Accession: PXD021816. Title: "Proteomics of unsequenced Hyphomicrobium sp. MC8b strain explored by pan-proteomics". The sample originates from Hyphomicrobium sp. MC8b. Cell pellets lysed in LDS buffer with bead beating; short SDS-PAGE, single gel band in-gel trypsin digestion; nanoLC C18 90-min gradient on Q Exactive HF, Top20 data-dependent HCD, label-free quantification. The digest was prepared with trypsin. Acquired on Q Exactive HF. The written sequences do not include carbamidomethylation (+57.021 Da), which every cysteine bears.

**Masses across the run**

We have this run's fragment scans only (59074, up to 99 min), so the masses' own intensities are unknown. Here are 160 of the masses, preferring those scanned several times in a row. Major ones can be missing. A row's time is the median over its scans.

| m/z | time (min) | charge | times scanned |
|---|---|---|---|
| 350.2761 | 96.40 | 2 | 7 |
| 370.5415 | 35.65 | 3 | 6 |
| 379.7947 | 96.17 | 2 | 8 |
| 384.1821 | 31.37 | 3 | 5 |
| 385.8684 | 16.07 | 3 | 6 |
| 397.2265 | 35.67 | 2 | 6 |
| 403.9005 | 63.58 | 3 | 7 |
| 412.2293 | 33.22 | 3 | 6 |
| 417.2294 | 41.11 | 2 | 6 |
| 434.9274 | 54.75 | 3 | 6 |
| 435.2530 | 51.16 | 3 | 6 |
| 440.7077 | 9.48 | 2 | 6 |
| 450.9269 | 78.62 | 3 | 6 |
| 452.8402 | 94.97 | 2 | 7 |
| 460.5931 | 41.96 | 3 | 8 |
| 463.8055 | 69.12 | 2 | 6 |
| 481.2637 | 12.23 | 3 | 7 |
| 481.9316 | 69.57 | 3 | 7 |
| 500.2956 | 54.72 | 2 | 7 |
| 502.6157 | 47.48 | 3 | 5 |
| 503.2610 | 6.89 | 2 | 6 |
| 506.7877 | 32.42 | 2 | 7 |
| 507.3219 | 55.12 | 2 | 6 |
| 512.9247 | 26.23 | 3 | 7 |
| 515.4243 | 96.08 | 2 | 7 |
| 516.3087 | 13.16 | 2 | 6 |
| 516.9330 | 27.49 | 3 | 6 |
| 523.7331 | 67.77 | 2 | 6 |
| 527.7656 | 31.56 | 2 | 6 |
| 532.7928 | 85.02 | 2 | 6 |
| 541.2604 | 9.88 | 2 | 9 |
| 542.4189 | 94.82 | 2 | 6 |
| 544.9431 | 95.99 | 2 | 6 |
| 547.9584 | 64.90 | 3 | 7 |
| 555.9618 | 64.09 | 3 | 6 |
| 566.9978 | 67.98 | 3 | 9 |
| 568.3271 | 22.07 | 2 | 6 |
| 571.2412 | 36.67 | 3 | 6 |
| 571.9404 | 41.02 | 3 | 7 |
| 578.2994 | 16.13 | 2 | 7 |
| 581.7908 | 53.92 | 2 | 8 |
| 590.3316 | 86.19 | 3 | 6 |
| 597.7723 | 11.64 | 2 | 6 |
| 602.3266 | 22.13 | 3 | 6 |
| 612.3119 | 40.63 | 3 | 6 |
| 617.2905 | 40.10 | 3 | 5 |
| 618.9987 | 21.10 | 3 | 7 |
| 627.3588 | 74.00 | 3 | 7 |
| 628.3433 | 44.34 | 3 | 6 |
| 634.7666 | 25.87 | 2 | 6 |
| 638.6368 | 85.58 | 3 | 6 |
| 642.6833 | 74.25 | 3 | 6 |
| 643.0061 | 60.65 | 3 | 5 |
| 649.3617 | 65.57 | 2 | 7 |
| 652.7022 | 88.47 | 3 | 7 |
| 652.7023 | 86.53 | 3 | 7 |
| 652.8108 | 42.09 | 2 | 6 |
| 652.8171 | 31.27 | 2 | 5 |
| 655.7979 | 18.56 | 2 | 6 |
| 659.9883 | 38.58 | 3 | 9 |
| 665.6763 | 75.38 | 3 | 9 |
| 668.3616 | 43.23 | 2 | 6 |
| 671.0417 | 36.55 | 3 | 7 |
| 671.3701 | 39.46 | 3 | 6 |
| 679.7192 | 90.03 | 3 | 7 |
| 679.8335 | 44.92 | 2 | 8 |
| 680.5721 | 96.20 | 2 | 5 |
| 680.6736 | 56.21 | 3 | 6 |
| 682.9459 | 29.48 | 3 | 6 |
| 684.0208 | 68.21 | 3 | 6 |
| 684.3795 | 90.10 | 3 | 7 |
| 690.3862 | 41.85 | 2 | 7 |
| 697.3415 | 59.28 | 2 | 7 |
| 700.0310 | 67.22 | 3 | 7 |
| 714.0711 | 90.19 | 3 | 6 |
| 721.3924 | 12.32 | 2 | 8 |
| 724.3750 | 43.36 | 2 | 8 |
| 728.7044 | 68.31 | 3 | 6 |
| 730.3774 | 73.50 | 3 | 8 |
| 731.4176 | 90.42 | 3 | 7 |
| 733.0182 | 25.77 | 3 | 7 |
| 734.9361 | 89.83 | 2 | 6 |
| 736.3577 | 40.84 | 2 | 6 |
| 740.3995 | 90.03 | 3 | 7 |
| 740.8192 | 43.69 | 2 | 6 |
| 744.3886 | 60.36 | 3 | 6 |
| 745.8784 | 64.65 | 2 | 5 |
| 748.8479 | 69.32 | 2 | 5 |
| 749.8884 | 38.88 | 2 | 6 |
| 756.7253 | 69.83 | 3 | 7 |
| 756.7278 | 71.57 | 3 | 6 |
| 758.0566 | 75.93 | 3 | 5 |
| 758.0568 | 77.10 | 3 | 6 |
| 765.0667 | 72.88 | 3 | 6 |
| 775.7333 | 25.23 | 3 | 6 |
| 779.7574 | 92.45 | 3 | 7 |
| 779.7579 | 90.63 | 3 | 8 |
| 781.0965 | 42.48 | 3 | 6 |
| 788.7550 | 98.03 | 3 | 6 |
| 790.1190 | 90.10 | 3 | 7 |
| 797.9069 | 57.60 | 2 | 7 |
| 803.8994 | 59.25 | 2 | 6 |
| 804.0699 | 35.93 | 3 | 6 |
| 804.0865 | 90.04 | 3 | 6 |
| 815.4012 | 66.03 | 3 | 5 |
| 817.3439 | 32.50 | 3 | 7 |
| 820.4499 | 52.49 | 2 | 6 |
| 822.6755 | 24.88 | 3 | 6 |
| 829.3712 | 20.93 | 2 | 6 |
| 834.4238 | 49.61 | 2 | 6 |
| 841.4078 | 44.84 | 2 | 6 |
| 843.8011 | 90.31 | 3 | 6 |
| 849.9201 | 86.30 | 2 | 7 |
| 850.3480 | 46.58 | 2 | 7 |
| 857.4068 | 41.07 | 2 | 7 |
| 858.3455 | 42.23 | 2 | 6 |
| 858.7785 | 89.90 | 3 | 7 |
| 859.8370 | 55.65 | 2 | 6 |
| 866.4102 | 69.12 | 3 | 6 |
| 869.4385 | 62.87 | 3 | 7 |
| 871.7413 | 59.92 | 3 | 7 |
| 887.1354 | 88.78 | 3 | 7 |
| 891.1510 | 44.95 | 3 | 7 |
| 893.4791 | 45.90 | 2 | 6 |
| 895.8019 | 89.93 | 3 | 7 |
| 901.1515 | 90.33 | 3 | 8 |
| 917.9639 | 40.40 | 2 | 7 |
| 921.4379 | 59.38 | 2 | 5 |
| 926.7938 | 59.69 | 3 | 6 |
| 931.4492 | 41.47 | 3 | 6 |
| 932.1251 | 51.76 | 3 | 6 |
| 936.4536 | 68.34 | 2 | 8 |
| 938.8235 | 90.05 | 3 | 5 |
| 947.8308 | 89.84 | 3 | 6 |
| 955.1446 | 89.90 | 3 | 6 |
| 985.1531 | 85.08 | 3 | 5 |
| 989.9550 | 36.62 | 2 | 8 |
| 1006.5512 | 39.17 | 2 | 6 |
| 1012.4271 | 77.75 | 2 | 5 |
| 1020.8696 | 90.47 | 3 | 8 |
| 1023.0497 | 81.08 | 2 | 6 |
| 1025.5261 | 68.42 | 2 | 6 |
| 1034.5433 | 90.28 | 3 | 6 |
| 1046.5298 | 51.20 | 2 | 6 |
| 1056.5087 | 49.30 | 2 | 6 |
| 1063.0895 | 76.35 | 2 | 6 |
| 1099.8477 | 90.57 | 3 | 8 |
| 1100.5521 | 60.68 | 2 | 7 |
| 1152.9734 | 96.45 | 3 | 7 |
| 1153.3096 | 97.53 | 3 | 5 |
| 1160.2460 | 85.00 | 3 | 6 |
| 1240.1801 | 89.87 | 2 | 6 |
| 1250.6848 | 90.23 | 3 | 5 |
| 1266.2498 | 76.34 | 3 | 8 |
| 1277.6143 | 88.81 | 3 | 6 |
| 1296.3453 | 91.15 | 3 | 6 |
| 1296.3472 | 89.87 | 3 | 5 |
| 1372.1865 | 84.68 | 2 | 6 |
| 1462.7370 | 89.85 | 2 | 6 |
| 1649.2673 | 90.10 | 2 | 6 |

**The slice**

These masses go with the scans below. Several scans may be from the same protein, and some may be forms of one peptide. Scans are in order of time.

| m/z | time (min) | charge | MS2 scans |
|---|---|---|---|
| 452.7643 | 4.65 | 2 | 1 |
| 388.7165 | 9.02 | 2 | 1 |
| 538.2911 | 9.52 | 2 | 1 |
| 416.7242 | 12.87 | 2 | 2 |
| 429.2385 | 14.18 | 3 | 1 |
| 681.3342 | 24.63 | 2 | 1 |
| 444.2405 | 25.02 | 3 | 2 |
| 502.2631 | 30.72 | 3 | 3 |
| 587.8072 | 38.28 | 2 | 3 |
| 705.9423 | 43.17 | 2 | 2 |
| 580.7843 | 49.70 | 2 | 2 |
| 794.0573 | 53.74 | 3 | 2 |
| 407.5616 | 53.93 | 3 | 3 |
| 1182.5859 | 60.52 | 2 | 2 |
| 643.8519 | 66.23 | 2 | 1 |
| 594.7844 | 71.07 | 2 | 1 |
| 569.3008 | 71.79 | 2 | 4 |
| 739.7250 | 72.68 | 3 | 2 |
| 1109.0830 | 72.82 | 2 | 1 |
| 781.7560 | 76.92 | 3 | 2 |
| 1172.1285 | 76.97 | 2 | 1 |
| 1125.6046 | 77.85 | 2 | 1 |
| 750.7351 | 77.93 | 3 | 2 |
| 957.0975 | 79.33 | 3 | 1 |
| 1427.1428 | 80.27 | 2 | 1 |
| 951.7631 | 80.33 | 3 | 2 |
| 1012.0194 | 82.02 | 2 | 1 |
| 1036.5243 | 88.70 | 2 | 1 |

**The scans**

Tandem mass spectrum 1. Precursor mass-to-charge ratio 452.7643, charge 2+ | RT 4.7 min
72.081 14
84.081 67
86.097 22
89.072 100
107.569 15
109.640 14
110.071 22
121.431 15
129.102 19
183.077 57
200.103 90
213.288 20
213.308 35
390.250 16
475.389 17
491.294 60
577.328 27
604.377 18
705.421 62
Assignment: AQTLTSRK
Assignment confidence: 99%
Identified fragments: 84.081 = immonium K-NH3 | 86.097 = immonium L/I | 129.102 = y1-H2O | 183.077 = b2-NH3 | 200.103 = b2 | 390.250 = y3 | 491.294 = y4 | 604.377 = y5 | 705.421 = y6

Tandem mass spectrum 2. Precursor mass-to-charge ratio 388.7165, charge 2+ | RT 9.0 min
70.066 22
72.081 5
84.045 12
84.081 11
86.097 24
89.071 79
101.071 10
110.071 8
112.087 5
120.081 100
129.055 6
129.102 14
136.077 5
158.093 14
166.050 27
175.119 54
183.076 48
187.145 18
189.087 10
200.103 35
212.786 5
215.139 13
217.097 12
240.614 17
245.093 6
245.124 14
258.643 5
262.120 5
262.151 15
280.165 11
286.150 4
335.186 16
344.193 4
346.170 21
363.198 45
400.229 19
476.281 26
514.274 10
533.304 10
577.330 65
Relative to scan 1, this peptide measures about 128.10 Da lighter. Recurring here: scan 1's b2. Moved by the same mass: that scan's y3 to 262.151 (y2 here), y4 to 363.198 (y3 here), y5 to 476.281 (y4 here), y6 to 577.330 (y5 here).
Assignment: AQTLTSR
Assignment confidence: 90%
Identified fragments: 84.045 = immonium Q-NH3 | 86.097 = immonium L/I | 101.071 = immonium Q | 112.087 = immonium R-NH3 | 158.093 = y1-NH3 | 175.119 = y1 | 183.076 = b2-NH3 | 187.145 = internal TL-CO | 189.087 = internal TS | 200.103 = b2 | 215.139 = internal TL | 245.124 = y2-NH3 | 262.151 = y2 | 280.165 = y5-H2O++ | 344.193 = y6-H2O++ | 346.170 = y3-NH3 | 363.198 = y3 | 476.281 = y4 | 577.330 = y5

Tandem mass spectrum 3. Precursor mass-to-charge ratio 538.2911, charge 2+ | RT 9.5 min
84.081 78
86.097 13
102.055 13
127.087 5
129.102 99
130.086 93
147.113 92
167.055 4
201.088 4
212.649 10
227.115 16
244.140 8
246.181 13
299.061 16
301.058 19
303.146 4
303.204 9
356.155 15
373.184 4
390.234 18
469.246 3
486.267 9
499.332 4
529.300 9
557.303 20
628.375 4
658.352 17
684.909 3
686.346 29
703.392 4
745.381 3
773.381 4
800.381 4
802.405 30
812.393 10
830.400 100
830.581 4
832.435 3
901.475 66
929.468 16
Assignment: SREIAESGVK
Assignment confidence: 99%
Identified fragments: 84.081 = immonium K-NH3 | 86.097 = immonium L/I | 102.055 = immonium E | 129.102 = y1-H2O | 130.086 = y1-NH3 | 147.113 = y1 | 201.088 = internal AE | 227.115 = b2-NH3 | 244.140 = b2 | 246.181 = y2 | 303.204 = y3 | 356.155 = b3-NH3 | 373.184 = b3 | 390.234 = y4 | 486.267 = b4 | 557.303 = b5 | 658.352 = a6 | 686.346 = b6 | 703.392 = y7 | 745.381 = a7 | 773.381 = b7 | 802.405 = a8 | 812.393 = b8-H2O | 830.400 = b8 | 832.435 = y8 | 901.475 = a9 | 929.468 = b9

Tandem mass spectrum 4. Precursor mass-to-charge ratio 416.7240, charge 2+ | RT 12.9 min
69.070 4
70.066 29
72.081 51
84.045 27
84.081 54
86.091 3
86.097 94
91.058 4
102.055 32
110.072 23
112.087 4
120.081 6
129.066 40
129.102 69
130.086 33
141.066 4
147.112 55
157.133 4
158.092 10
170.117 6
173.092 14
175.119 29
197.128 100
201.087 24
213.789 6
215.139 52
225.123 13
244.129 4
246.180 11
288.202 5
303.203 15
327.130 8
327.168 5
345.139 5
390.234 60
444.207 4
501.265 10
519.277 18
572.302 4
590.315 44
Assignment: EIAESGVK
Assignment confidence: 50%
Could also be: ELAESGVK [50%]
Identified fragments (first sequence): 72.081 = immonium V | 84.045 = immonium E-H2O | 84.081 = immonium K-NH3 | 86.097 = immonium L/I | 102.055 = a1 | 129.102 = y1-H2O | 130.086 = y1-NH3 | 147.112 = y1 | 173.092 = internal AE-CO | 201.087 = internal AE | 215.139 = a2 | 225.123 = b2-H2O | 244.129 = internal SGV | 246.180 = y2 | 303.203 = y3 | 345.139 = internal AESG | 390.234 = y4 | 501.265 = y5-H2O | 519.277 = y5 | 572.302 = y6-H2O | 590.315 = y6

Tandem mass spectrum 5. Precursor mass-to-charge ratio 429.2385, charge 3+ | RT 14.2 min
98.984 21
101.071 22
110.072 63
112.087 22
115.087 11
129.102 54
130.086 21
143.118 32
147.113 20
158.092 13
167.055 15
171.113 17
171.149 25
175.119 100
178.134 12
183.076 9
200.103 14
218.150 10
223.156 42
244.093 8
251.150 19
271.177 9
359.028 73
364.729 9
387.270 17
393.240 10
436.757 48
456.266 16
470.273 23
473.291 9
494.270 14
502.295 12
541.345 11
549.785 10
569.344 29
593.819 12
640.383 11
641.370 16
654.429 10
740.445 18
Assignment: VAQDSGAAIAARR
Assignment confidence: 99%
Identified fragments: 101.071 = immonium Q | 112.087 = immonium R-NH3 | 143.118 = a2 | 158.092 = y1-NH3 | 171.113 = b2 | 175.119 = y1 | 200.103 = internal GAA | 271.177 = a3 | 364.729 = y7++ | 393.240 = y8++ | 436.757 = y9++ | 456.266 = y4-NH3 | 473.291 = y4 | 494.270 = y10++ | 549.785 = y11-NH3++ | 593.819 = y12++ | 640.383 = y6-NH3

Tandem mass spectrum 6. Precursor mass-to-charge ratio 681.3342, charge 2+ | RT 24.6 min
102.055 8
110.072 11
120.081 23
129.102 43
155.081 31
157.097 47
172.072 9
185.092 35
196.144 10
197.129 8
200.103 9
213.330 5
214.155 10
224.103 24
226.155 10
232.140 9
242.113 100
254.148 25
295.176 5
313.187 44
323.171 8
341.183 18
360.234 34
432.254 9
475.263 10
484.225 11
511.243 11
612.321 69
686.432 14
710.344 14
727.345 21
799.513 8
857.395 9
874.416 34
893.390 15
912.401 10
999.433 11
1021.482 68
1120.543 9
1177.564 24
Assignment: SPGVFFDHDRGK
Assignment confidence: 99%
Identified fragments: 110.072 = immonium H | 120.081 = immonium F | 129.102 = y1-H2O | 155.081 = internal PG | 157.097 = a2 | 185.092 = b2 | 224.103 = b3-H2O | 242.113 = b3 | 254.148 = internal PGV | 313.187 = a4 | 323.171 = b4-H2O | 341.183 = b4 | 360.234 = y3 | 475.263 = y4 | 511.243 = y8++ | 612.321 = y5 | 727.345 = y6 | 857.395 = y7-NH3 | 874.416 = y7 | 1021.482 = y8 | 1120.543 = y9 | 1177.564 = y10

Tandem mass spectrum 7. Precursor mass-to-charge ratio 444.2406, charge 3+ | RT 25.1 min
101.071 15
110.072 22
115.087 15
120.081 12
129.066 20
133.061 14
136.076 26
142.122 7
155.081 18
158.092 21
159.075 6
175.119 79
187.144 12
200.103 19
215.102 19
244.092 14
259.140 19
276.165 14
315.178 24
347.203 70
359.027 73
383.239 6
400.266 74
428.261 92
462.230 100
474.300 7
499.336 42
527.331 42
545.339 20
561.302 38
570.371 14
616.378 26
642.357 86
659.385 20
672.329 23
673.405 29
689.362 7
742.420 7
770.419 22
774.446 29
Assignment: RTGIVDQVDATR
Assignment confidence: 99%
Identified fragments: 101.071 = immonium Q | 158.092 = b3++ | 159.075 = internal TG | 175.119 = y1 | 215.102 = internal VD | 244.092 = internal DQ | 259.140 = y2-NH3 | 276.165 = y2 | 315.178 = b3 | 347.203 = y3 | 400.266 = a4 | 428.261 = b4 | 462.230 = y4 | 499.336 = a5 | 527.331 = b5 | 561.302 = y5 | 642.357 = b6 | 672.329 = y6-NH3 | 689.362 = y6 | 742.420 = a7 | 770.419 = b7

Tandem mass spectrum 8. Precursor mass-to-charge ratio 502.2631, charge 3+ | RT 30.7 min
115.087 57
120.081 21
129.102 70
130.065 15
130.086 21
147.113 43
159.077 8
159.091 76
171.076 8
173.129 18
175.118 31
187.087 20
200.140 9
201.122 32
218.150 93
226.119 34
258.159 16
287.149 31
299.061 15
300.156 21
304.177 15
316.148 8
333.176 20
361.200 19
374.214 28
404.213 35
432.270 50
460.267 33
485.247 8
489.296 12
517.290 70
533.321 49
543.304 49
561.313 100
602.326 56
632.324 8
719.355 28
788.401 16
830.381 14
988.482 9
Assignment: FRGVTPQSDIADAK
Assignment confidence: 99%
Identified fragments: 120.081 = immonium F | 129.102 = y1-H2O | 130.086 = y1-NH3 | 147.113 = y1 | 200.140 = y2-H2O | 201.122 = y2-NH3 | 218.150 = y2 | 226.119 = internal PQ | 287.149 = b2-NH3 | 300.156 = internal DIA | 304.177 = b2 | 316.148 = y3-NH3 | 333.176 = y3 | 361.200 = b3 | 404.213 = y4 | 432.270 = a4 | 460.267 = b4 | 533.321 = a5 | 543.304 = b5-H2O | 561.313 = b5 | 632.324 = y6 | 719.355 = y7 | 830.381 = y8-NH3 | 988.482 = b9

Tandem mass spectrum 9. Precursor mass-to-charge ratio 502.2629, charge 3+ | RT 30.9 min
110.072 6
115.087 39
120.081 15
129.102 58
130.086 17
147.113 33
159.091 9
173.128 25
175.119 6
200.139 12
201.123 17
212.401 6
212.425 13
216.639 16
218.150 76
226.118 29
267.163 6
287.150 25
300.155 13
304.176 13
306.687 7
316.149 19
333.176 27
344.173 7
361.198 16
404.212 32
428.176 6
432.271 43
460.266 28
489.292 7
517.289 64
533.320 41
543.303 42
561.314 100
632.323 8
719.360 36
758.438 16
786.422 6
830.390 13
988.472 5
The same precursor as scan 8 and at about the same time. Shared peaks include that scan's b5, b9, y1, y2, y3, y4, y6 and y7.
Assignment: FRGVTPQSDIADAK
Assignment confidence: 99%
Identified fragments: 120.081 = immonium F | 129.102 = y1-H2O | 130.086 = y1-NH3 | 147.113 = y1 | 200.139 = y2-H2O | 201.123 = y2-NH3 | 218.150 = y2 | 226.118 = internal PQ | 287.150 = b2-NH3 | 300.155 = internal DIA | 304.176 = b2 | 316.149 = y3-NH3 | 333.176 = y3 | 344.173 = b3-NH3 | 361.198 = b3 | 404.212 = y4 | 428.176 = internal PQSD | 432.271 = a4 | 460.266 = b4 | 517.289 = y5 | 533.320 = a5 | 543.303 = b5-H2O | 561.314 = b5 | 632.323 = y6 | 719.360 = y7 | 786.422 = b7 | 830.390 = y8-NH3 | 988.472 = b9

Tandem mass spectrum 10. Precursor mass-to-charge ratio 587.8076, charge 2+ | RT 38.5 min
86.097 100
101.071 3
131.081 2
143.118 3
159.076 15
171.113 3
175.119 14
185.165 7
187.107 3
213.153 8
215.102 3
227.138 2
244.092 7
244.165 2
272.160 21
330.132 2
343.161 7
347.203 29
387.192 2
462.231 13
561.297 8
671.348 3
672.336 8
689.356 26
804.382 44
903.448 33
Relative to scan 7, this peptide measures about 156.10 Da lighter. The peaks in common include scan 7's y1, y3, y4, y5 and y6. Shifted by that mass: scan 7's b3 to 159.076 (b2 here), b4 to 272.160 (b3 here).
Assignment: TGIVDQVDATR
Assignment confidence: 99%
Identified fragments: 86.097 = immonium L/I | 101.071 = immonium Q | 131.081 = a2 | 143.118 = internal GI-CO | 159.076 = b2 | 171.113 = internal GI | 175.119 = y1 | 187.107 = internal VD-CO | 215.102 = internal VD | 244.092 = internal DQ | 244.165 = a3 | 272.160 = b3 | 343.161 = internal VDQ | 347.203 = y3 | 462.231 = y4 | 561.297 = y5 | 671.348 = y6-H2O | 672.336 = y6-NH3 | 689.356 = y6 | 804.382 = y7 | 903.448 = y8

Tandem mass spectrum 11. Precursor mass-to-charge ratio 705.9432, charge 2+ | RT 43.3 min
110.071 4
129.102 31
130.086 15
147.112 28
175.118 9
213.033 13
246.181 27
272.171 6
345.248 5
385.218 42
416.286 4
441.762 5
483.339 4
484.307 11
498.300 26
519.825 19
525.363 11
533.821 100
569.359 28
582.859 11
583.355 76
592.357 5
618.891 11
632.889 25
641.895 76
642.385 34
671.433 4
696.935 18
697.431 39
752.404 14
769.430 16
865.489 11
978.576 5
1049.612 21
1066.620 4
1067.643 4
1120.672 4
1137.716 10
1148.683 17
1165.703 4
Assignment: VLRREDILAVVK
Assignment confidence: 99%
Identified fragments: 129.102 = y1-H2O | 130.086 = y1-NH3 | 147.112 = y1 | 246.181 = y2 | 345.248 = y3 | 385.218 = b6++ | 416.286 = y4 | 441.762 = b7++ | 498.300 = b8++ | 525.363 = b4 | 533.821 = b9++ | 583.355 = b10++ | 632.889 = b11++ | 696.935 = parent-H2O++ | 697.431 = parent-NH3++ | 752.404 = b6-NH3 | 769.430 = b6 | 865.489 = b7-NH3 | 978.576 = b8-NH3 | 1049.612 = b9-NH3 | 1148.683 = b10-NH3 | 1165.703 = b10

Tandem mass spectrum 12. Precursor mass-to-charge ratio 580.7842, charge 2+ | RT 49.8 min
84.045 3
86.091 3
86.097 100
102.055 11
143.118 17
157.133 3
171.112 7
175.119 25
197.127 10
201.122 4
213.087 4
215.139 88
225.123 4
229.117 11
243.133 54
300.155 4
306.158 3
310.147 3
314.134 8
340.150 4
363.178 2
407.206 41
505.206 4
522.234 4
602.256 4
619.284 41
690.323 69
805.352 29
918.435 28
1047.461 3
Assignment: LELDAPDTMR
Assignment confidence: 99%
Identified fragments: 84.045 = immonium E-H2O | 86.097 = immonium L/I | 102.055 = immonium E | 175.119 = y1 | 201.122 = internal LD-CO | 213.087 = internal PD | 215.139 = a2 | 225.123 = b2-H2O | 229.117 = internal LD | 243.133 = b2 | 300.155 = internal LDA | 306.158 = y2 | 310.147 = y5++ | 314.134 = internal PDT | 407.206 = y3 | 505.206 = y4-NH3 | 522.234 = y4 | 602.256 = y5-NH3 | 619.284 = y5 | 690.323 = y6 | 805.352 = y7 | 918.435 = y8

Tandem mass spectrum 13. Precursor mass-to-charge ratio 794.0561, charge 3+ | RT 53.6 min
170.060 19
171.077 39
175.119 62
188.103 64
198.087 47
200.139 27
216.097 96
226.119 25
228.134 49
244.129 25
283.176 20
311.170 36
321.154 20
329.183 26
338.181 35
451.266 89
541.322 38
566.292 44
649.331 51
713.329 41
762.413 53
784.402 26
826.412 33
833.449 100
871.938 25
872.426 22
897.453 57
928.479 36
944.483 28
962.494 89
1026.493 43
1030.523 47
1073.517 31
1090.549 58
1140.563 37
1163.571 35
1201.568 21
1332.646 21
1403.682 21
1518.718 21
Assignment: NTLNIDKNANQQEALM(+15.99)DIYR
Assignment confidence: 99%
Identified fragments: 175.119 = y1 | 188.103 = a2 | 198.087 = b2-H2O | 200.139 = internal LN-CO | 216.097 = b2 | 228.134 = internal LN | 244.129 = internal DK | 311.170 = b3-H2O | 321.154 = y2-NH3 | 329.183 = b3 | 338.181 = y2 | 451.266 = y3 | 566.292 = y4 | 649.331 = y5-CH4SO | 713.329 = y5 | 762.413 = y6-CH4SO | 826.412 = y6 | 833.449 = y7-CH4SO | 897.453 = y7 | 962.494 = y8-CH4SO | 1026.493 = y8 | 1090.549 = y9-CH4SO | 1332.646 = y11-CH4SO | 1403.682 = y12-CH4SO

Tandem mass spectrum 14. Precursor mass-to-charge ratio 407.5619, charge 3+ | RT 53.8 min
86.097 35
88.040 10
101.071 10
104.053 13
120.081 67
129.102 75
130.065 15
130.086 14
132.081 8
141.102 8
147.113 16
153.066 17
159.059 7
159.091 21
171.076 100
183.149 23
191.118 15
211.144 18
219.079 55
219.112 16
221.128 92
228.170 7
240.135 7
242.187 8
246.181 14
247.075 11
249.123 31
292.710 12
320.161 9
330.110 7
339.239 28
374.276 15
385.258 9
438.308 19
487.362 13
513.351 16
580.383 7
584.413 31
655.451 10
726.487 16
Assignment: DMTFAAPLKVK
Assignment confidence: 99%
Identified fragments: 86.097 = immonium L/I | 88.040 = a1 | 104.053 = immonium M | 120.081 = immonium F | 129.102 = y1-H2O | 130.086 = y1-NH3 | 147.113 = y1 | 219.079 = a2 | 228.170 = y2-H2O | 240.135 = internal AAP | 246.181 = y2 | 247.075 = b2 | 292.710 = y5++ | 320.161 = internal TFA | 330.110 = b3-H2O | 339.239 = internal PLK | 374.276 = y3 | 438.308 = internal PLKV | 487.362 = y4 | 584.413 = y5 | 655.451 = y6 | 726.487 = y7

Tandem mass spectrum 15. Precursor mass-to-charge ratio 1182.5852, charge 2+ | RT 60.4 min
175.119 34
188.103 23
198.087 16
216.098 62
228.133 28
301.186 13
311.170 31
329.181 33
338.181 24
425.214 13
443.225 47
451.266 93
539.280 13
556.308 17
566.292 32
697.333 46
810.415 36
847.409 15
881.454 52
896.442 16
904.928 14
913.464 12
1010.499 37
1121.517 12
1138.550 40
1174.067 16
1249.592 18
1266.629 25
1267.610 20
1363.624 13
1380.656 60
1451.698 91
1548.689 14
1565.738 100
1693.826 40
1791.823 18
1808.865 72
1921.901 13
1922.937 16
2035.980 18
Compared with scan 13, the neutral mass is about 15.99 Da lighter. The peaks in common include that scan's b2, b3, y1, y2, y3 and y4. Moved by the same mass: scan 13's y5 to 697.333, y6 to 810.415, y7 to 881.454, y8 to 1010.499.
Assignment: NTLNIDKNANQQEALMDIYR
Assignment confidence: 99%
Identified fragments: 175.119 = y1 | 188.103 = a2 | 198.087 = b2-H2O | 216.098 = b2 | 228.133 = internal LN | 301.186 = a3 | 311.170 = b3-H2O | 329.181 = b3 | 338.181 = y2 | 425.214 = b4-H2O | 443.225 = b4 | 451.266 = y3 | 539.280 = b5-NH3 | 556.308 = b5 | 566.292 = y4 | 697.333 = y5 | 810.415 = y6 | 847.409 = y14++ | 881.454 = y7 | 896.442 = b8-NH3 | 904.928 = y15++ | 913.464 = b8 | 1010.499 = y8 | 1121.517 = y9-NH3 | 1138.550 = y9 | 1174.067 = parent-NH3++ | 1249.592 = y10-NH3 | 1266.629 = y10 | 1363.624 = y11-NH3 | 1380.656 = y11 | 1451.698 = y12 | 1548.689 = y13-NH3 | 1565.738 = y13 | 1693.826 = y14 | 1791.823 = y15-NH3 | 1808.865 = y15 | 2035.980 = y17

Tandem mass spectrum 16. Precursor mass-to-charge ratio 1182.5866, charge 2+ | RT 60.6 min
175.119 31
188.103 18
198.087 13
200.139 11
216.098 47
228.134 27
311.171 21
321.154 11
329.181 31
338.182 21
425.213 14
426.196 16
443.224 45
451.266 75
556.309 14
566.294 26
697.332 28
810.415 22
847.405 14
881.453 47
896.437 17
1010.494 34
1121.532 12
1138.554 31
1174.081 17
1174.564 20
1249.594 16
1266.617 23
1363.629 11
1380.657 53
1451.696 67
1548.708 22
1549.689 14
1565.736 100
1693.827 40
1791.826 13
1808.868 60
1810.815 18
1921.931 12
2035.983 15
Same precursor as scan 15 and at about the same time. Shared peaks include that scan's y9, y10, y11, y12, y13, y14, y15 and y17.
Assignment: NTLNIDKNANQQEALMDIYR
Assignment confidence: 99%
Identified fragments: 175.119 = y1 | 188.103 = a2 | 198.087 = b2-H2O | 200.139 = internal LN-CO | 216.098 = b2 | 228.134 = internal LN | 311.171 = b3-H2O | 321.154 = y2-NH3 | 329.181 = b3 | 338.182 = y2 | 425.213 = b4-H2O | 426.196 = b4-NH3 | 443.224 = b4 | 451.266 = y3 | 556.309 = b5 | 566.294 = y4 | 697.332 = y5 | 810.415 = y6 | 881.453 = y7 | 896.437 = b8-NH3 | 1010.494 = y8 | 1121.532 = y9-NH3 | 1138.554 = y9 | 1249.594 = y10-NH3 | 1266.617 = y10 | 1363.629 = y11-NH3 | 1380.657 = y11 | 1451.696 = y12 | 1548.708 = y13-NH3 | 1565.736 = y13 | 1693.827 = y14 | 1791.826 = y15-NH3 | 1808.868 = y15 | 1921.931 = y16 | 2035.983 = y17

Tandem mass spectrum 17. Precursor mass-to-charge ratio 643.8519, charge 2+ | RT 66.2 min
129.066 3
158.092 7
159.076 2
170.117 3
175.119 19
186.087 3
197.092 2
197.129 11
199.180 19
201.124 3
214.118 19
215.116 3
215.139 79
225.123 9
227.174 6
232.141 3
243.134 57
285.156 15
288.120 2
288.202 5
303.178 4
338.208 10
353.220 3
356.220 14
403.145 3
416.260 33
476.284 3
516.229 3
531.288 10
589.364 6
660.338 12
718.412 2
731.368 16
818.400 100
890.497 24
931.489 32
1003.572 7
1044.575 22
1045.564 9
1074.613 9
Assignment: EILISAEDLAGR
Assignment confidence: 99%
Identified fragments: 129.066 = internal AG | 158.092 = y1-NH3 | 159.076 = internal SA | 175.119 = y1 | 199.180 = internal IL-CO | 201.124 = internal IS | 215.116 = y2-NH3 | 215.139 = a2 | 225.123 = b2-H2O | 227.174 = internal IL | 232.141 = y2 | 243.134 = b2 | 288.120 = internal SAE | 303.178 = y3 | 338.208 = b3-H2O | 356.220 = b3 | 403.145 = internal SAED | 416.260 = y4 | 531.288 = y5 | 660.338 = y6 | 731.368 = y7 | 818.400 = y8 | 931.489 = y9 | 1044.575 = y10

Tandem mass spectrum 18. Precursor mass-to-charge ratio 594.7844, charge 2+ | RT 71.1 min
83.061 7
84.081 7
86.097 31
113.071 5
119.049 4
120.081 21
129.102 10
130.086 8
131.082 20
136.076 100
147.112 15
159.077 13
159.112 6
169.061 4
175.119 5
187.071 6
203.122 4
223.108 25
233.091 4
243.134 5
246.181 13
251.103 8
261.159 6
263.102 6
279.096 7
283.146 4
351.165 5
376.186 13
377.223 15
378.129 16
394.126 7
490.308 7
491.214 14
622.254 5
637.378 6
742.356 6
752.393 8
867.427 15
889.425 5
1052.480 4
Assignment: ASYDDFLMVK
Assignment confidence: 99%
Identified fragments: 84.081 = immonium K-NH3 | 86.097 = immonium L/I | 120.081 = immonium F | 129.102 = y1-H2O | 130.086 = y1-NH3 | 131.082 = a2 | 136.076 = immonium Y | 147.112 = y1 | 159.077 = b2 | 223.108 = internal SY-CO | 233.091 = internal SY-H2O | 246.181 = y2 | 251.103 = internal SY | 261.159 = internal FL | 263.102 = internal DF | 279.096 = internal YD | 376.186 = internal DFL | 377.223 = y3 | 378.129 = internal DDF | 394.126 = internal YDD | 490.308 = y4 | 491.214 = internal DDFL | 637.378 = y5 | 752.393 = y6 | 867.427 = y7

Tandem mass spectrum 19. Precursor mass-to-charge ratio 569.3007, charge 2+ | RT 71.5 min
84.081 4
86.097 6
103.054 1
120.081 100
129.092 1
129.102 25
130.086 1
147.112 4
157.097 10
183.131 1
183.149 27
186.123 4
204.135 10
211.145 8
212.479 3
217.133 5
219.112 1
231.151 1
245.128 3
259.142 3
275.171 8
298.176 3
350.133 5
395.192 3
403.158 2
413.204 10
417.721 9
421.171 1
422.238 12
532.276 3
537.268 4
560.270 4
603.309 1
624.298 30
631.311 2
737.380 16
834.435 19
Assignment: GVFPISDFAGK
Assignment confidence: 99%
Identified fragments: 84.081 = immonium K-NH3 | 86.097 = immonium L/I | 120.081 = immonium F | 129.102 = a2 | 130.086 = y1-NH3 | 147.112 = y1 | 157.097 = b2 | 183.149 = internal PI-CO | 186.123 = y2-H2O | 204.135 = y2 | 211.145 = internal PI | 217.133 = internal FP-CO | 219.112 = internal FA | 245.128 = internal FP | 275.171 = y3 | 298.176 = internal PIS | 350.133 = internal SDF | 413.204 = internal PISD | 417.721 = y8++ | 421.171 = internal SDFA | 422.238 = y4 | 532.276 = y10-NH3++ | 537.268 = y5 | 560.270 = internal PISDF | 624.298 = y6 | 631.311 = internal PISDFA | 737.380 = y7 | 834.435 = y8

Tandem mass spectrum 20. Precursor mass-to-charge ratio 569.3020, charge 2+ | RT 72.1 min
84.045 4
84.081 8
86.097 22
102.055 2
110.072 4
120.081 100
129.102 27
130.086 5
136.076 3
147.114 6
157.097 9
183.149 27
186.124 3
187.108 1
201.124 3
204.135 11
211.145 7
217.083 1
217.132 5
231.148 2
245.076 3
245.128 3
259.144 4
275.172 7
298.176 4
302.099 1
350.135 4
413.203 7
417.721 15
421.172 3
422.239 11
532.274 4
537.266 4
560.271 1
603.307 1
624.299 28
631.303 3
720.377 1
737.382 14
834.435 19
Same precursor as scan 19. Recurring here: scan 19's y2, y3, y4, y5, y6, y7, y8 and y8++.
Assignment: GVFPISDFAGK
Assignment confidence: 99%
Identified fragments: 84.081 = immonium K-NH3 | 86.097 = immonium L/I | 120.081 = immonium F | 129.102 = a2 | 130.086 = y1-NH3 | 147.114 = y1 | 157.097 = b2 | 183.149 = internal PI-CO | 186.124 = y2-H2O | 187.108 = y2-NH3 | 201.124 = internal IS | 204.135 = y2 | 211.145 = internal PI | 217.132 = internal FP-CO | 245.128 = internal FP | 275.172 = y3 | 298.176 = internal PIS | 350.135 = internal SDF | 413.203 = internal PISD | 417.721 = y8++ | 421.172 = internal SDFA | 422.239 = y4 | 532.274 = y10-NH3++ | 537.266 = y5 | 560.271 = internal PISDF | 624.299 = y6 | 737.382 = y7 | 834.435 = y8

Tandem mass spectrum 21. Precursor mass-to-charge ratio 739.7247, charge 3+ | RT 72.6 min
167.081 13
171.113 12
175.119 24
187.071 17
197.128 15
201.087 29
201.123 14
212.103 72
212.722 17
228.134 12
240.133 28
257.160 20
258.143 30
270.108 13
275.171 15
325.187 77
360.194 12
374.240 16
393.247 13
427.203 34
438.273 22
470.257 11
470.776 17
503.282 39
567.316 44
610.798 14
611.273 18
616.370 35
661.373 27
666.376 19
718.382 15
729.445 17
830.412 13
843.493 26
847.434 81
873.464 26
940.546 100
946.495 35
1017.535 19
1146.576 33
Assignment: KQFGSIGEVAEMPNLIEVQK
Assignment confidence: 99%
Identified fragments: 171.113 = internal IG | 187.071 = internal GE | 201.087 = internal AE | 201.123 = internal SI | 212.103 = internal PN | 228.134 = internal NL | 240.133 = b2-NH3 | 257.160 = b2 | 258.143 = y2-NH3 | 275.171 = y2 | 325.187 = internal PNL | 374.240 = y3 | 438.273 = internal PNLI | 470.257 = internal NLIE | 470.776 = y8++ | 503.282 = y4 | 567.316 = internal PNLIE | 616.370 = y5 | 661.373 = b6 | 718.382 = b7 | 729.445 = y6 | 843.493 = y7 | 847.434 = b8 | 940.546 = y8 | 946.495 = b9 | 1017.535 = b10 | 1146.576 = b11

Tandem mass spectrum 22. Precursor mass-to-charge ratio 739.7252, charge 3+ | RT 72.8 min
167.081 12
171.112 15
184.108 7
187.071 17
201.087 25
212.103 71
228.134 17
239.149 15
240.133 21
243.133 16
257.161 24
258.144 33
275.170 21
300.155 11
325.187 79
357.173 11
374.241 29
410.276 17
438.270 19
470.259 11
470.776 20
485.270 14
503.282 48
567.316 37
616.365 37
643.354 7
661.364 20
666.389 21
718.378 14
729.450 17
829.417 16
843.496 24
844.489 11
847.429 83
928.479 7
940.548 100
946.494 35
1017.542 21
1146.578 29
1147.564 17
The same precursor as scan 21 and at about the same time. Recurring here: scan 21's y2, y3, y4, y5, y6, y7, y8 and y8++.
Assignment: KQFGSIGEVAEMPNLIEVQK
Assignment confidence: 99%
Identified fragments: 171.112 = internal IG | 184.108 = internal PN-CO | 187.071 = internal GE | 201.087 = internal AE | 212.103 = internal PN | 228.134 = internal NL | 239.149 = b2-H2O | 240.133 = b2-NH3 | 243.133 = internal IE | 257.161 = b2 | 258.144 = y2-NH3 | 275.170 = y2 | 300.155 = internal IGE | 325.187 = internal PNL | 374.241 = y3 | 438.270 = internal PNLI | 470.259 = internal NLIE | 470.776 = y8++ | 485.270 = y4-H2O | 503.282 = y4 | 567.316 = internal PNLIE | 616.365 = y5 | 643.354 = b6-H2O | 661.364 = b6 | 718.378 = b7 | 729.450 = y6 | 829.417 = b8-H2O | 843.496 = y7 | 847.429 = b8 | 928.479 = b9-H2O | 940.548 = y8 | 946.494 = b9 | 1017.542 = b10 | 1146.578 = b11

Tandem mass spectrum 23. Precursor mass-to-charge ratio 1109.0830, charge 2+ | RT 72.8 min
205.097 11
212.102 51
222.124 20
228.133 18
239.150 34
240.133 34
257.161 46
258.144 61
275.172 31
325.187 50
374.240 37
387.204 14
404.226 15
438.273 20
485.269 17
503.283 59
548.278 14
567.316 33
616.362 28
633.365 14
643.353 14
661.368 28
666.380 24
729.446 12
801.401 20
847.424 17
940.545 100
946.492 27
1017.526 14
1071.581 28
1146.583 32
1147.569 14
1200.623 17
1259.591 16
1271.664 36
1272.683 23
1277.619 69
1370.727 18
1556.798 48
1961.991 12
The same neutral mass as scan 21, at another charge and at about the same time. Shared peaks include scan 21's b10, b11, y2, y3, y4, y5, y6 and y8.
Assignment: KQFGSIGEVAEMPNLIEVQK
Assignment confidence: 99%
Identified fragments: 205.097 = internal FG | 212.102 = internal PN | 228.133 = internal NL | 239.150 = b2-H2O | 240.133 = b2-NH3 | 257.161 = b2 | 258.144 = y2-NH3 | 275.172 = y2 | 325.187 = internal PNL | 374.240 = y3 | 387.204 = b3-NH3 | 404.226 = b3 | 438.273 = internal PNLI | 485.269 = y4-H2O | 503.283 = y4 | 548.278 = b5 | 567.316 = internal PNLIE | 616.362 = y5 | 633.365 = a6 | 643.353 = b6-H2O | 661.368 = b6 | 666.380 = internal PNLIEV | 729.446 = y6 | 801.401 = b15++ | 847.424 = b8 | 940.545 = y8 | 946.492 = b9 | 1017.526 = b10 | 1071.581 = y9 | 1146.583 = b11 | 1200.623 = y10 | 1259.591 = b12-H2O | 1271.664 = y11 | 1277.619 = b12 | 1370.727 = y12 | 1556.798 = y14

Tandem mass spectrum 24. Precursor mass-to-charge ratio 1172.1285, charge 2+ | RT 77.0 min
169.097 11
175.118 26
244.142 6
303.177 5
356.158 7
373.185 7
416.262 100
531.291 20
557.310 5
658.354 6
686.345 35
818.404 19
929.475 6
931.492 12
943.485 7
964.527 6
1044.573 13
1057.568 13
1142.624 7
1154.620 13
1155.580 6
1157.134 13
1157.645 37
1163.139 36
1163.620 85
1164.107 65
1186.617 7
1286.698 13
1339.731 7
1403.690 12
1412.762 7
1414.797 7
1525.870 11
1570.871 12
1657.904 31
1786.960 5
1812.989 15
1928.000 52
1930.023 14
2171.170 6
Assignment: ARELGEN(+0.98)GVKEILISAEDLAGR selected as M+2
Assignment confidence: 80%
Could also be: ARELGENGVKEILISAEDLAGR selected as M+3 [5%]
Identified fragments (first sequence): 175.118 = y1 | 303.177 = y3 | 416.262 = y4 | 531.291 = y5 | 818.404 = y8 | 931.492 = y9 | 1044.573 = y10 | 1057.568 = y20++ | 1157.645 = y11 | 1286.698 = y12 | 1414.797 = y13 | 1570.871 = y15

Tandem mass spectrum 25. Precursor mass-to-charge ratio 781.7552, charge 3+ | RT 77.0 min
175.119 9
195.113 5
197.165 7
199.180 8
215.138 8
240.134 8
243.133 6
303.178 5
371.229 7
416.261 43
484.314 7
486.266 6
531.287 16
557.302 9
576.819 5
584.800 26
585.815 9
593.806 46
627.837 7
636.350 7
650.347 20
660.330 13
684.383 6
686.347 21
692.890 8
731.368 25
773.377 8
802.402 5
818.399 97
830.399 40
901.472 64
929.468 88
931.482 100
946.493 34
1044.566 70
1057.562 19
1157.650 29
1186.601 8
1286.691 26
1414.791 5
Assignment: ARELGEN(+0.98)GVKEILISAEDLAGR selected as M+2
Assignment confidence: 80%
Could also be: ARELGENGVKEILISAEDLAGR selected as M+3 [5%]
Identified fragments (first sequence): 175.119 = y1 | 215.138 = internal EL-CO | 243.133 = internal EL | 303.178 = y3 | 371.229 = internal KEI | 416.261 = y4 | 484.314 = internal KEIL | 531.287 = y5 | 660.330 = y6 | 731.368 = y7 | 818.399 = y8 | 931.482 = y9 | 1044.566 = y10 | 1157.650 = y11 | 1286.691 = y12 | 1414.791 = y13

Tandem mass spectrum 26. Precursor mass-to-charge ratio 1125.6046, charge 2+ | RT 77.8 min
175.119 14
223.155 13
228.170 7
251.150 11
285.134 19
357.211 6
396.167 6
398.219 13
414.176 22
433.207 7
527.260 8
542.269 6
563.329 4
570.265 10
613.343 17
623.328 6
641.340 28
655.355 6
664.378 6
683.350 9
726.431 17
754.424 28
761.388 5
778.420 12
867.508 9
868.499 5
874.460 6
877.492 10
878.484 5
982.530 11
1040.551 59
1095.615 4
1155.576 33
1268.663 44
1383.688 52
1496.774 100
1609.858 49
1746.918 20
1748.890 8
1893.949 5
Assignment: VKEFHILDIDYVNTGAFIR
Assignment confidence: 99%
Identified fragments: 175.119 = y1 | 223.155 = internal HI-CO | 228.170 = b2 | 251.150 = internal HI | 285.134 = internal FH | 357.211 = b3 | 396.167 = internal EFH-H2O | 398.219 = internal FHI | 414.176 = internal EFH | 527.260 = internal EFHI | 542.269 = internal KEFH | 563.329 = y5 | 613.343 = a5 | 623.328 = b5-H2O | 641.340 = b5 | 664.378 = y6 | 726.431 = a6 | 754.424 = b6 | 761.388 = y7-NH3 | 778.420 = y7 | 867.508 = b7 | 877.492 = y8 | 982.530 = b8 | 1040.551 = y9 | 1095.615 = b9 | 1155.576 = y10 | 1268.663 = y11 | 1383.688 = y12 | 1496.774 = y13 | 1609.858 = y14 | 1746.918 = y15

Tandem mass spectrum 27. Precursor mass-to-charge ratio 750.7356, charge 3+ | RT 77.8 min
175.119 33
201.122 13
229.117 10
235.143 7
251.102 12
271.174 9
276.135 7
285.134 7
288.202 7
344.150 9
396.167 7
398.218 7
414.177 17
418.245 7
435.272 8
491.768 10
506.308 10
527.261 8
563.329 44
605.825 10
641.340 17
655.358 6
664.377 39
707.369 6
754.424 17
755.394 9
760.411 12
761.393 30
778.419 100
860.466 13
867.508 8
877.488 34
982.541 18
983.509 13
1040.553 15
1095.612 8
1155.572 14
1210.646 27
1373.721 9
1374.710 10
Same neutral mass as scan 26, at another charge and at about the same time. The peaks in common include scan 26's b9, y1, y5, y6, y7, y8, y9 and y10.
Assignment: VKEFHILDIDYVNTGAFIR
Assignment confidence: 99%
Identified fragments: 175.119 = y1 | 201.122 = internal LD-CO | 229.117 = internal LD | 271.174 = y2-NH3 | 276.135 = internal GAF | 285.134 = internal FH | 288.202 = y2 | 396.167 = internal EFH-H2O | 398.218 = internal FHI | 414.177 = internal EFH | 418.245 = y3-NH3 | 435.272 = y3 | 491.768 = b8++ | 506.308 = y4 | 527.261 = internal EFHI | 563.329 = y5 | 605.825 = b10++ | 641.340 = b5 | 664.377 = y6 | 754.424 = b6 | 760.411 = y7-H2O | 761.393 = y7-NH3 | 778.419 = y7 | 860.466 = y8-NH3 | 867.508 = b7 | 877.488 = y8 | 982.541 = b8 | 1040.553 = y9 | 1095.612 = b9 | 1155.572 = y10 | 1210.646 = b10

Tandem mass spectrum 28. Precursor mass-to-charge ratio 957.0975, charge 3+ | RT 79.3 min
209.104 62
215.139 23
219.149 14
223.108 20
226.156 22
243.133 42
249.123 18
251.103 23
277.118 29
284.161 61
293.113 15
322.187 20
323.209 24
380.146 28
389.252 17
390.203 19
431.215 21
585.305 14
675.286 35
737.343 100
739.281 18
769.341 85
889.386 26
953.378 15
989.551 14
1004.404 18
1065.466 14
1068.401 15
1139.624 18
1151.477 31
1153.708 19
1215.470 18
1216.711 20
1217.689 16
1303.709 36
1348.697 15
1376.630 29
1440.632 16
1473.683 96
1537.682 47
Assignment: STLEFVSYEFEPPKFDVDECM(+15.99)QR
Assignment confidence: 90%
Identified fragments: 284.161 = b3-H2O | 323.209 = internal PPK | 380.146 = internal SYE | 390.203 = internal LEF | 431.215 = b4 | 585.305 = internal PPKFD | 675.286 = y5-CH4SO | 737.343 = y12-CH4SO++ | 739.281 = y5 | 769.341 = y12++ | 889.386 = y7-CH4SO | 953.378 = y7 | 1004.404 = y8-CH4SO | 1068.401 = y8 | 1151.477 = y9-CH4SO | 1215.470 = y9 | 1376.630 = y11-CH4SO | 1440.632 = y11 | 1473.683 = y12-CH4SO | 1537.682 = y12

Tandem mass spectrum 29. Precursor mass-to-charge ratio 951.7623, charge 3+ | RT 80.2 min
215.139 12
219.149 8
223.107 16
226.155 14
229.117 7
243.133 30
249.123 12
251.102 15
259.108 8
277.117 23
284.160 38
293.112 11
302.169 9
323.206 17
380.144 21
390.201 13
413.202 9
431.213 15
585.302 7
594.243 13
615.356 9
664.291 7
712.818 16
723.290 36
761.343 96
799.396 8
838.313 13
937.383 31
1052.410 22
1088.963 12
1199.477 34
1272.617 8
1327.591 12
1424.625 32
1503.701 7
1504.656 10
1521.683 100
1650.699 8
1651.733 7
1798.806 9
Compared with scan 28, the neutral mass is about 16.01 Da lighter. Recurring here: that scan's b4. Moved by the same mass: that scan's y5 to 723.290, y7 to 937.383, y8 to 1052.410, y9 to 1199.477, y11 to 1424.625.
Assignment: STLEFVSYEFEPPKFDVDECMQR
Assignment confidence: 99%
Identified fragments: 215.139 = internal TL | 223.107 = internal SY-CO | 226.155 = internal PK | 243.133 = internal LE | 249.123 = internal EF-CO | 251.102 = internal SY | 259.108 = internal EF-H2O | 277.117 = internal EF | 284.160 = b3-H2O | 293.112 = internal YE | 302.169 = b3 | 323.206 = internal PPK | 380.144 = internal SYE | 390.201 = internal LEF | 413.202 = b4-H2O | 431.213 = b4 | 585.302 = internal PPKFD | 594.243 = y4 | 664.291 = y10++ | 712.818 = y11++ | 723.290 = y5 | 761.343 = y12++ | 838.313 = y6 | 937.383 = y7 | 1052.410 = y8 | 1088.963 = y17++ | 1199.477 = y9 | 1327.591 = y10 | 1424.625 = y11 | 1504.656 = y12-NH3 | 1521.683 = y12 | 1650.699 = y13

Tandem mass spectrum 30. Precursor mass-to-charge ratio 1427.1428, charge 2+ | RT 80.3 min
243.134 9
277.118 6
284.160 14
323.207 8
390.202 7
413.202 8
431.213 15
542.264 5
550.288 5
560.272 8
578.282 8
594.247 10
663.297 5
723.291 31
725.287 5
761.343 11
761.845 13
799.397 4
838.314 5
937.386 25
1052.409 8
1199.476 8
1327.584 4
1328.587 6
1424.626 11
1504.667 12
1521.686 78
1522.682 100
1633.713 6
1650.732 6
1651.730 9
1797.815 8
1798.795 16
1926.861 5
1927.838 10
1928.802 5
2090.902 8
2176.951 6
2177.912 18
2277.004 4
The same neutral mass as scan 29, in a different charge state and at about the same time. Recurring here: scan 29's y7, y8, y9, y10, y11, y12, y12++ and y13.
Assignment: STLEFVSYEFEPPKFDVDECMQR
Assignment confidence: 99%
Identified fragments: 243.134 = internal LE | 277.118 = internal EF | 284.160 = b3-H2O | 323.207 = internal PPK | 390.202 = internal LEF | 413.202 = b4-H2O | 431.213 = b4 | 550.288 = a5 | 560.272 = b5-H2O | 578.282 = b5 | 594.247 = y4 | 723.291 = y5 | 761.343 = y12++ | 761.845 = y12++ 13C | 838.314 = y6 | 937.386 = y7 | 1052.409 = y8 | 1199.476 = y9 | 1327.584 = y10 | 1328.587 = y10 13C | 1424.626 = y11 | 1504.667 = y12-NH3 | 1521.686 = y12 | 1522.682 = y12 13C | 1633.713 = y13-NH3 | 1650.732 = y13 | 1651.730 = y13 13C | 1797.815 = y14 | 1926.861 = y15 | 2176.951 = y17

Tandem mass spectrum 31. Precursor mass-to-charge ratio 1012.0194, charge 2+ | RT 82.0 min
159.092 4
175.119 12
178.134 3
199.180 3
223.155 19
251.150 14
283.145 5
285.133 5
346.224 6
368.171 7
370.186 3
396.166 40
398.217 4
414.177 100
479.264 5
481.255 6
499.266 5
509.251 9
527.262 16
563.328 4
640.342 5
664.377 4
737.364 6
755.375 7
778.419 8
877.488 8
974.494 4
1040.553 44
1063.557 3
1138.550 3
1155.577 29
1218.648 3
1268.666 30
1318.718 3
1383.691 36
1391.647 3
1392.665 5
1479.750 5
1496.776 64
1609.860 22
Relative to scan 27, this peptide measures about 227.16 Da lighter. Shared peaks include scan 27's y1, y5, y6, y7, y8, y9 and y10. Moved by the same mass: that scan's b5 to 414.177 (b3 here), b6 to 527.262 (b4 here), b7 to 640.342 (b5 here), b8 to 755.375 (b6 here).
Assignment: EFHILDIDYVNTGAFIR
Assignment confidence: 99%
Identified fragments: 175.119 = y1 | 223.155 = internal HI-CO | 251.150 = internal HI | 285.133 = internal FH | 396.166 = b3-H2O | 398.217 = internal FHI | 414.177 = b3 | 479.264 = internal HILD | 499.266 = a4 | 509.251 = b4-H2O | 527.262 = b4 | 563.328 = y5 | 640.342 = b5 | 664.377 = y6 | 737.364 = b6-H2O | 755.375 = b6 | 778.419 = y7 | 877.488 = y8 | 1040.553 = y9 | 1138.550 = y10-NH3 | 1155.577 = y10 | 1268.666 = y11 | 1383.691 = y12 | 1479.750 = y13-NH3 | 1496.776 = y13 | 1609.860 = y14

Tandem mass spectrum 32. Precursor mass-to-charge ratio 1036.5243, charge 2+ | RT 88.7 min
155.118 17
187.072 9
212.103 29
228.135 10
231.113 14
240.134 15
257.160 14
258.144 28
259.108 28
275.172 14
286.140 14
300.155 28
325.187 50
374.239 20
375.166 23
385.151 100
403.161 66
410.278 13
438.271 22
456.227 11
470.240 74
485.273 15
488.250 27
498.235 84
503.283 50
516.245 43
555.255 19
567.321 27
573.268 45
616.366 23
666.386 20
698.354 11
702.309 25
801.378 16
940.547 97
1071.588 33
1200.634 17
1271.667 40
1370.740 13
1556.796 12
Against scan 23, the neutral mass is about 145.12 Da lighter. Recurring here: that scan's y4, y5, y8, y9, y10, y11, y12 and y14. Shifted by that mass: that scan's b3 to 259.108 (b2 here), b5 to 403.161 (b4 here), b6 to 516.245 (b5 here), b8 to 702.309 (b7 here), b9 to 801.378 (b8 here).
Assignment: (-17.03)-QFGSIGEVAEMPNLIEVQK
Assignment confidence: 99%
Identified fragments: 187.072 = internal GE | 212.103 = internal PN | 228.135 = internal NL | 231.113 = a2 | 257.160 = y2-H2O | 258.144 = y2-NH3 | 259.108 = b2 | 275.172 = y2 | 286.140 = internal GEV | 300.155 = internal IGE | 325.187 = internal PNL | 374.239 = y3 | 375.166 = a4 | 385.151 = b4-H2O | 403.161 = b4 | 438.271 = internal PNLI | 456.227 = internal MPNL | 485.273 = y4-H2O | 488.250 = a5 | 498.235 = b5-H2O | 503.283 = y4 | 516.245 = b5 | 555.255 = b6-H2O | 573.268 = b6 | 616.366 = y5 | 666.386 = internal PNLIEV | 702.309 = b7 | 801.378 = b8 | 940.547 = y8 | 1071.588 = y9 | 1200.634 = y10 | 1271.667 = y11 | 1370.740 = y12 | 1556.796 = y14

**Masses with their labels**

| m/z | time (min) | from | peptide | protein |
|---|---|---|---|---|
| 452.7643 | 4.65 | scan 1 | AQTLTSRK | rpoB |
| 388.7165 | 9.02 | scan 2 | AQTLTSR | rpoB |
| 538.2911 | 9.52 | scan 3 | SREIAESGVK | a variant or close relative of rpoB |
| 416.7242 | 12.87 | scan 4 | EIAESGVK (I or L uncertain) | a variant or close relative of rpoB |
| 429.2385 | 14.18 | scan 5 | VAQDSGAAIAARR | a variant or close relative of rpoB |
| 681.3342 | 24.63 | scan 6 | SPGVFFDHDRGK | rpoB |
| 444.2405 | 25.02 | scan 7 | RTGIVDQVDATR | a variant or close relative of rpoB |
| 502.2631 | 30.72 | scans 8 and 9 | FRGVTPQSDIADAK | rpoB |
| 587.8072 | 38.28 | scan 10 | TGIVDQVDATR | a variant or close relative of rpoB |
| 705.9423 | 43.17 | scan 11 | VLRREDILAVVK | rpoB |
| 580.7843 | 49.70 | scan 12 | LELDAPDTMR | rpoB |
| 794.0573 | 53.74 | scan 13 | NTLNIDKNANQQEALM(+15.99)DIYR | rpoB |
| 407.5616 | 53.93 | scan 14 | DMTFAAPLKVK | a variant or close relative of rpoB |
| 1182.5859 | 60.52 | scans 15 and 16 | NTLNIDKNANQQEALMDIYR | rpoB |
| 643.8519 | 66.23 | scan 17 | EILISAEDLAGR | rpoB |
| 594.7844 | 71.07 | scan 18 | ASYDDFLMVK | rpoB |
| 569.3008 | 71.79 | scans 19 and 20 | GVFPISDFAGK | rpoB |
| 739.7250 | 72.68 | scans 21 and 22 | KQFGSIGEVAEMPNLIEVQK | rpoB |
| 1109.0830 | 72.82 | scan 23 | KQFGSIGEVAEMPNLIEVQK | rpoB |
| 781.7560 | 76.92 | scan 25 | ARELGEN(+0.98)GVKEILISAEDLAGR selected as M+2 (uncertain) | rpoB |
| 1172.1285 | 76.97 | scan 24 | ARELGEN(+0.98)GVKEILISAEDLAGR selected as M+2 (uncertain) | rpoB |
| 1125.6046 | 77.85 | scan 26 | VKEFHILDIDYVNTGAFIR | a variant or close relative of rpoB |
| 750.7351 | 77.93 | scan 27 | VKEFHILDIDYVNTGAFIR | a variant or close relative of rpoB |
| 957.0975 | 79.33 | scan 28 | STLEFVSYEFEPPKFDVDECM(+15.99)QR | rpoB |
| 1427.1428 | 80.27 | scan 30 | STLEFVSYEFEPPKFDVDECMQR | rpoB |
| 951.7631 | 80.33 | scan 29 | STLEFVSYEFEPPKFDVDECMQR | rpoB |
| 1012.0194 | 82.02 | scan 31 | EFHILDIDYVNTGAFIR | a variant or close relative of rpoB |
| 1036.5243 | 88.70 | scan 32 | (-17.03)-QFGSIGEVAEMPNLIEVQK | rpoB |

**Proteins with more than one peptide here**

- Scans 1, 2, 3, 4, 5, 6, 7, 8, 9, 10, 11, 12, 13, 14, 15, 16, 17, 18, 19, 20, 21, 22, 23, 24, 25, 26, 27, 28, 29, 30, 31 and 32: 22 peptides of DNA-directed RNA polymerase subunit beta (rpoB, N0BCF3, Hyphomicrobium denitrificans) or of its close relatives.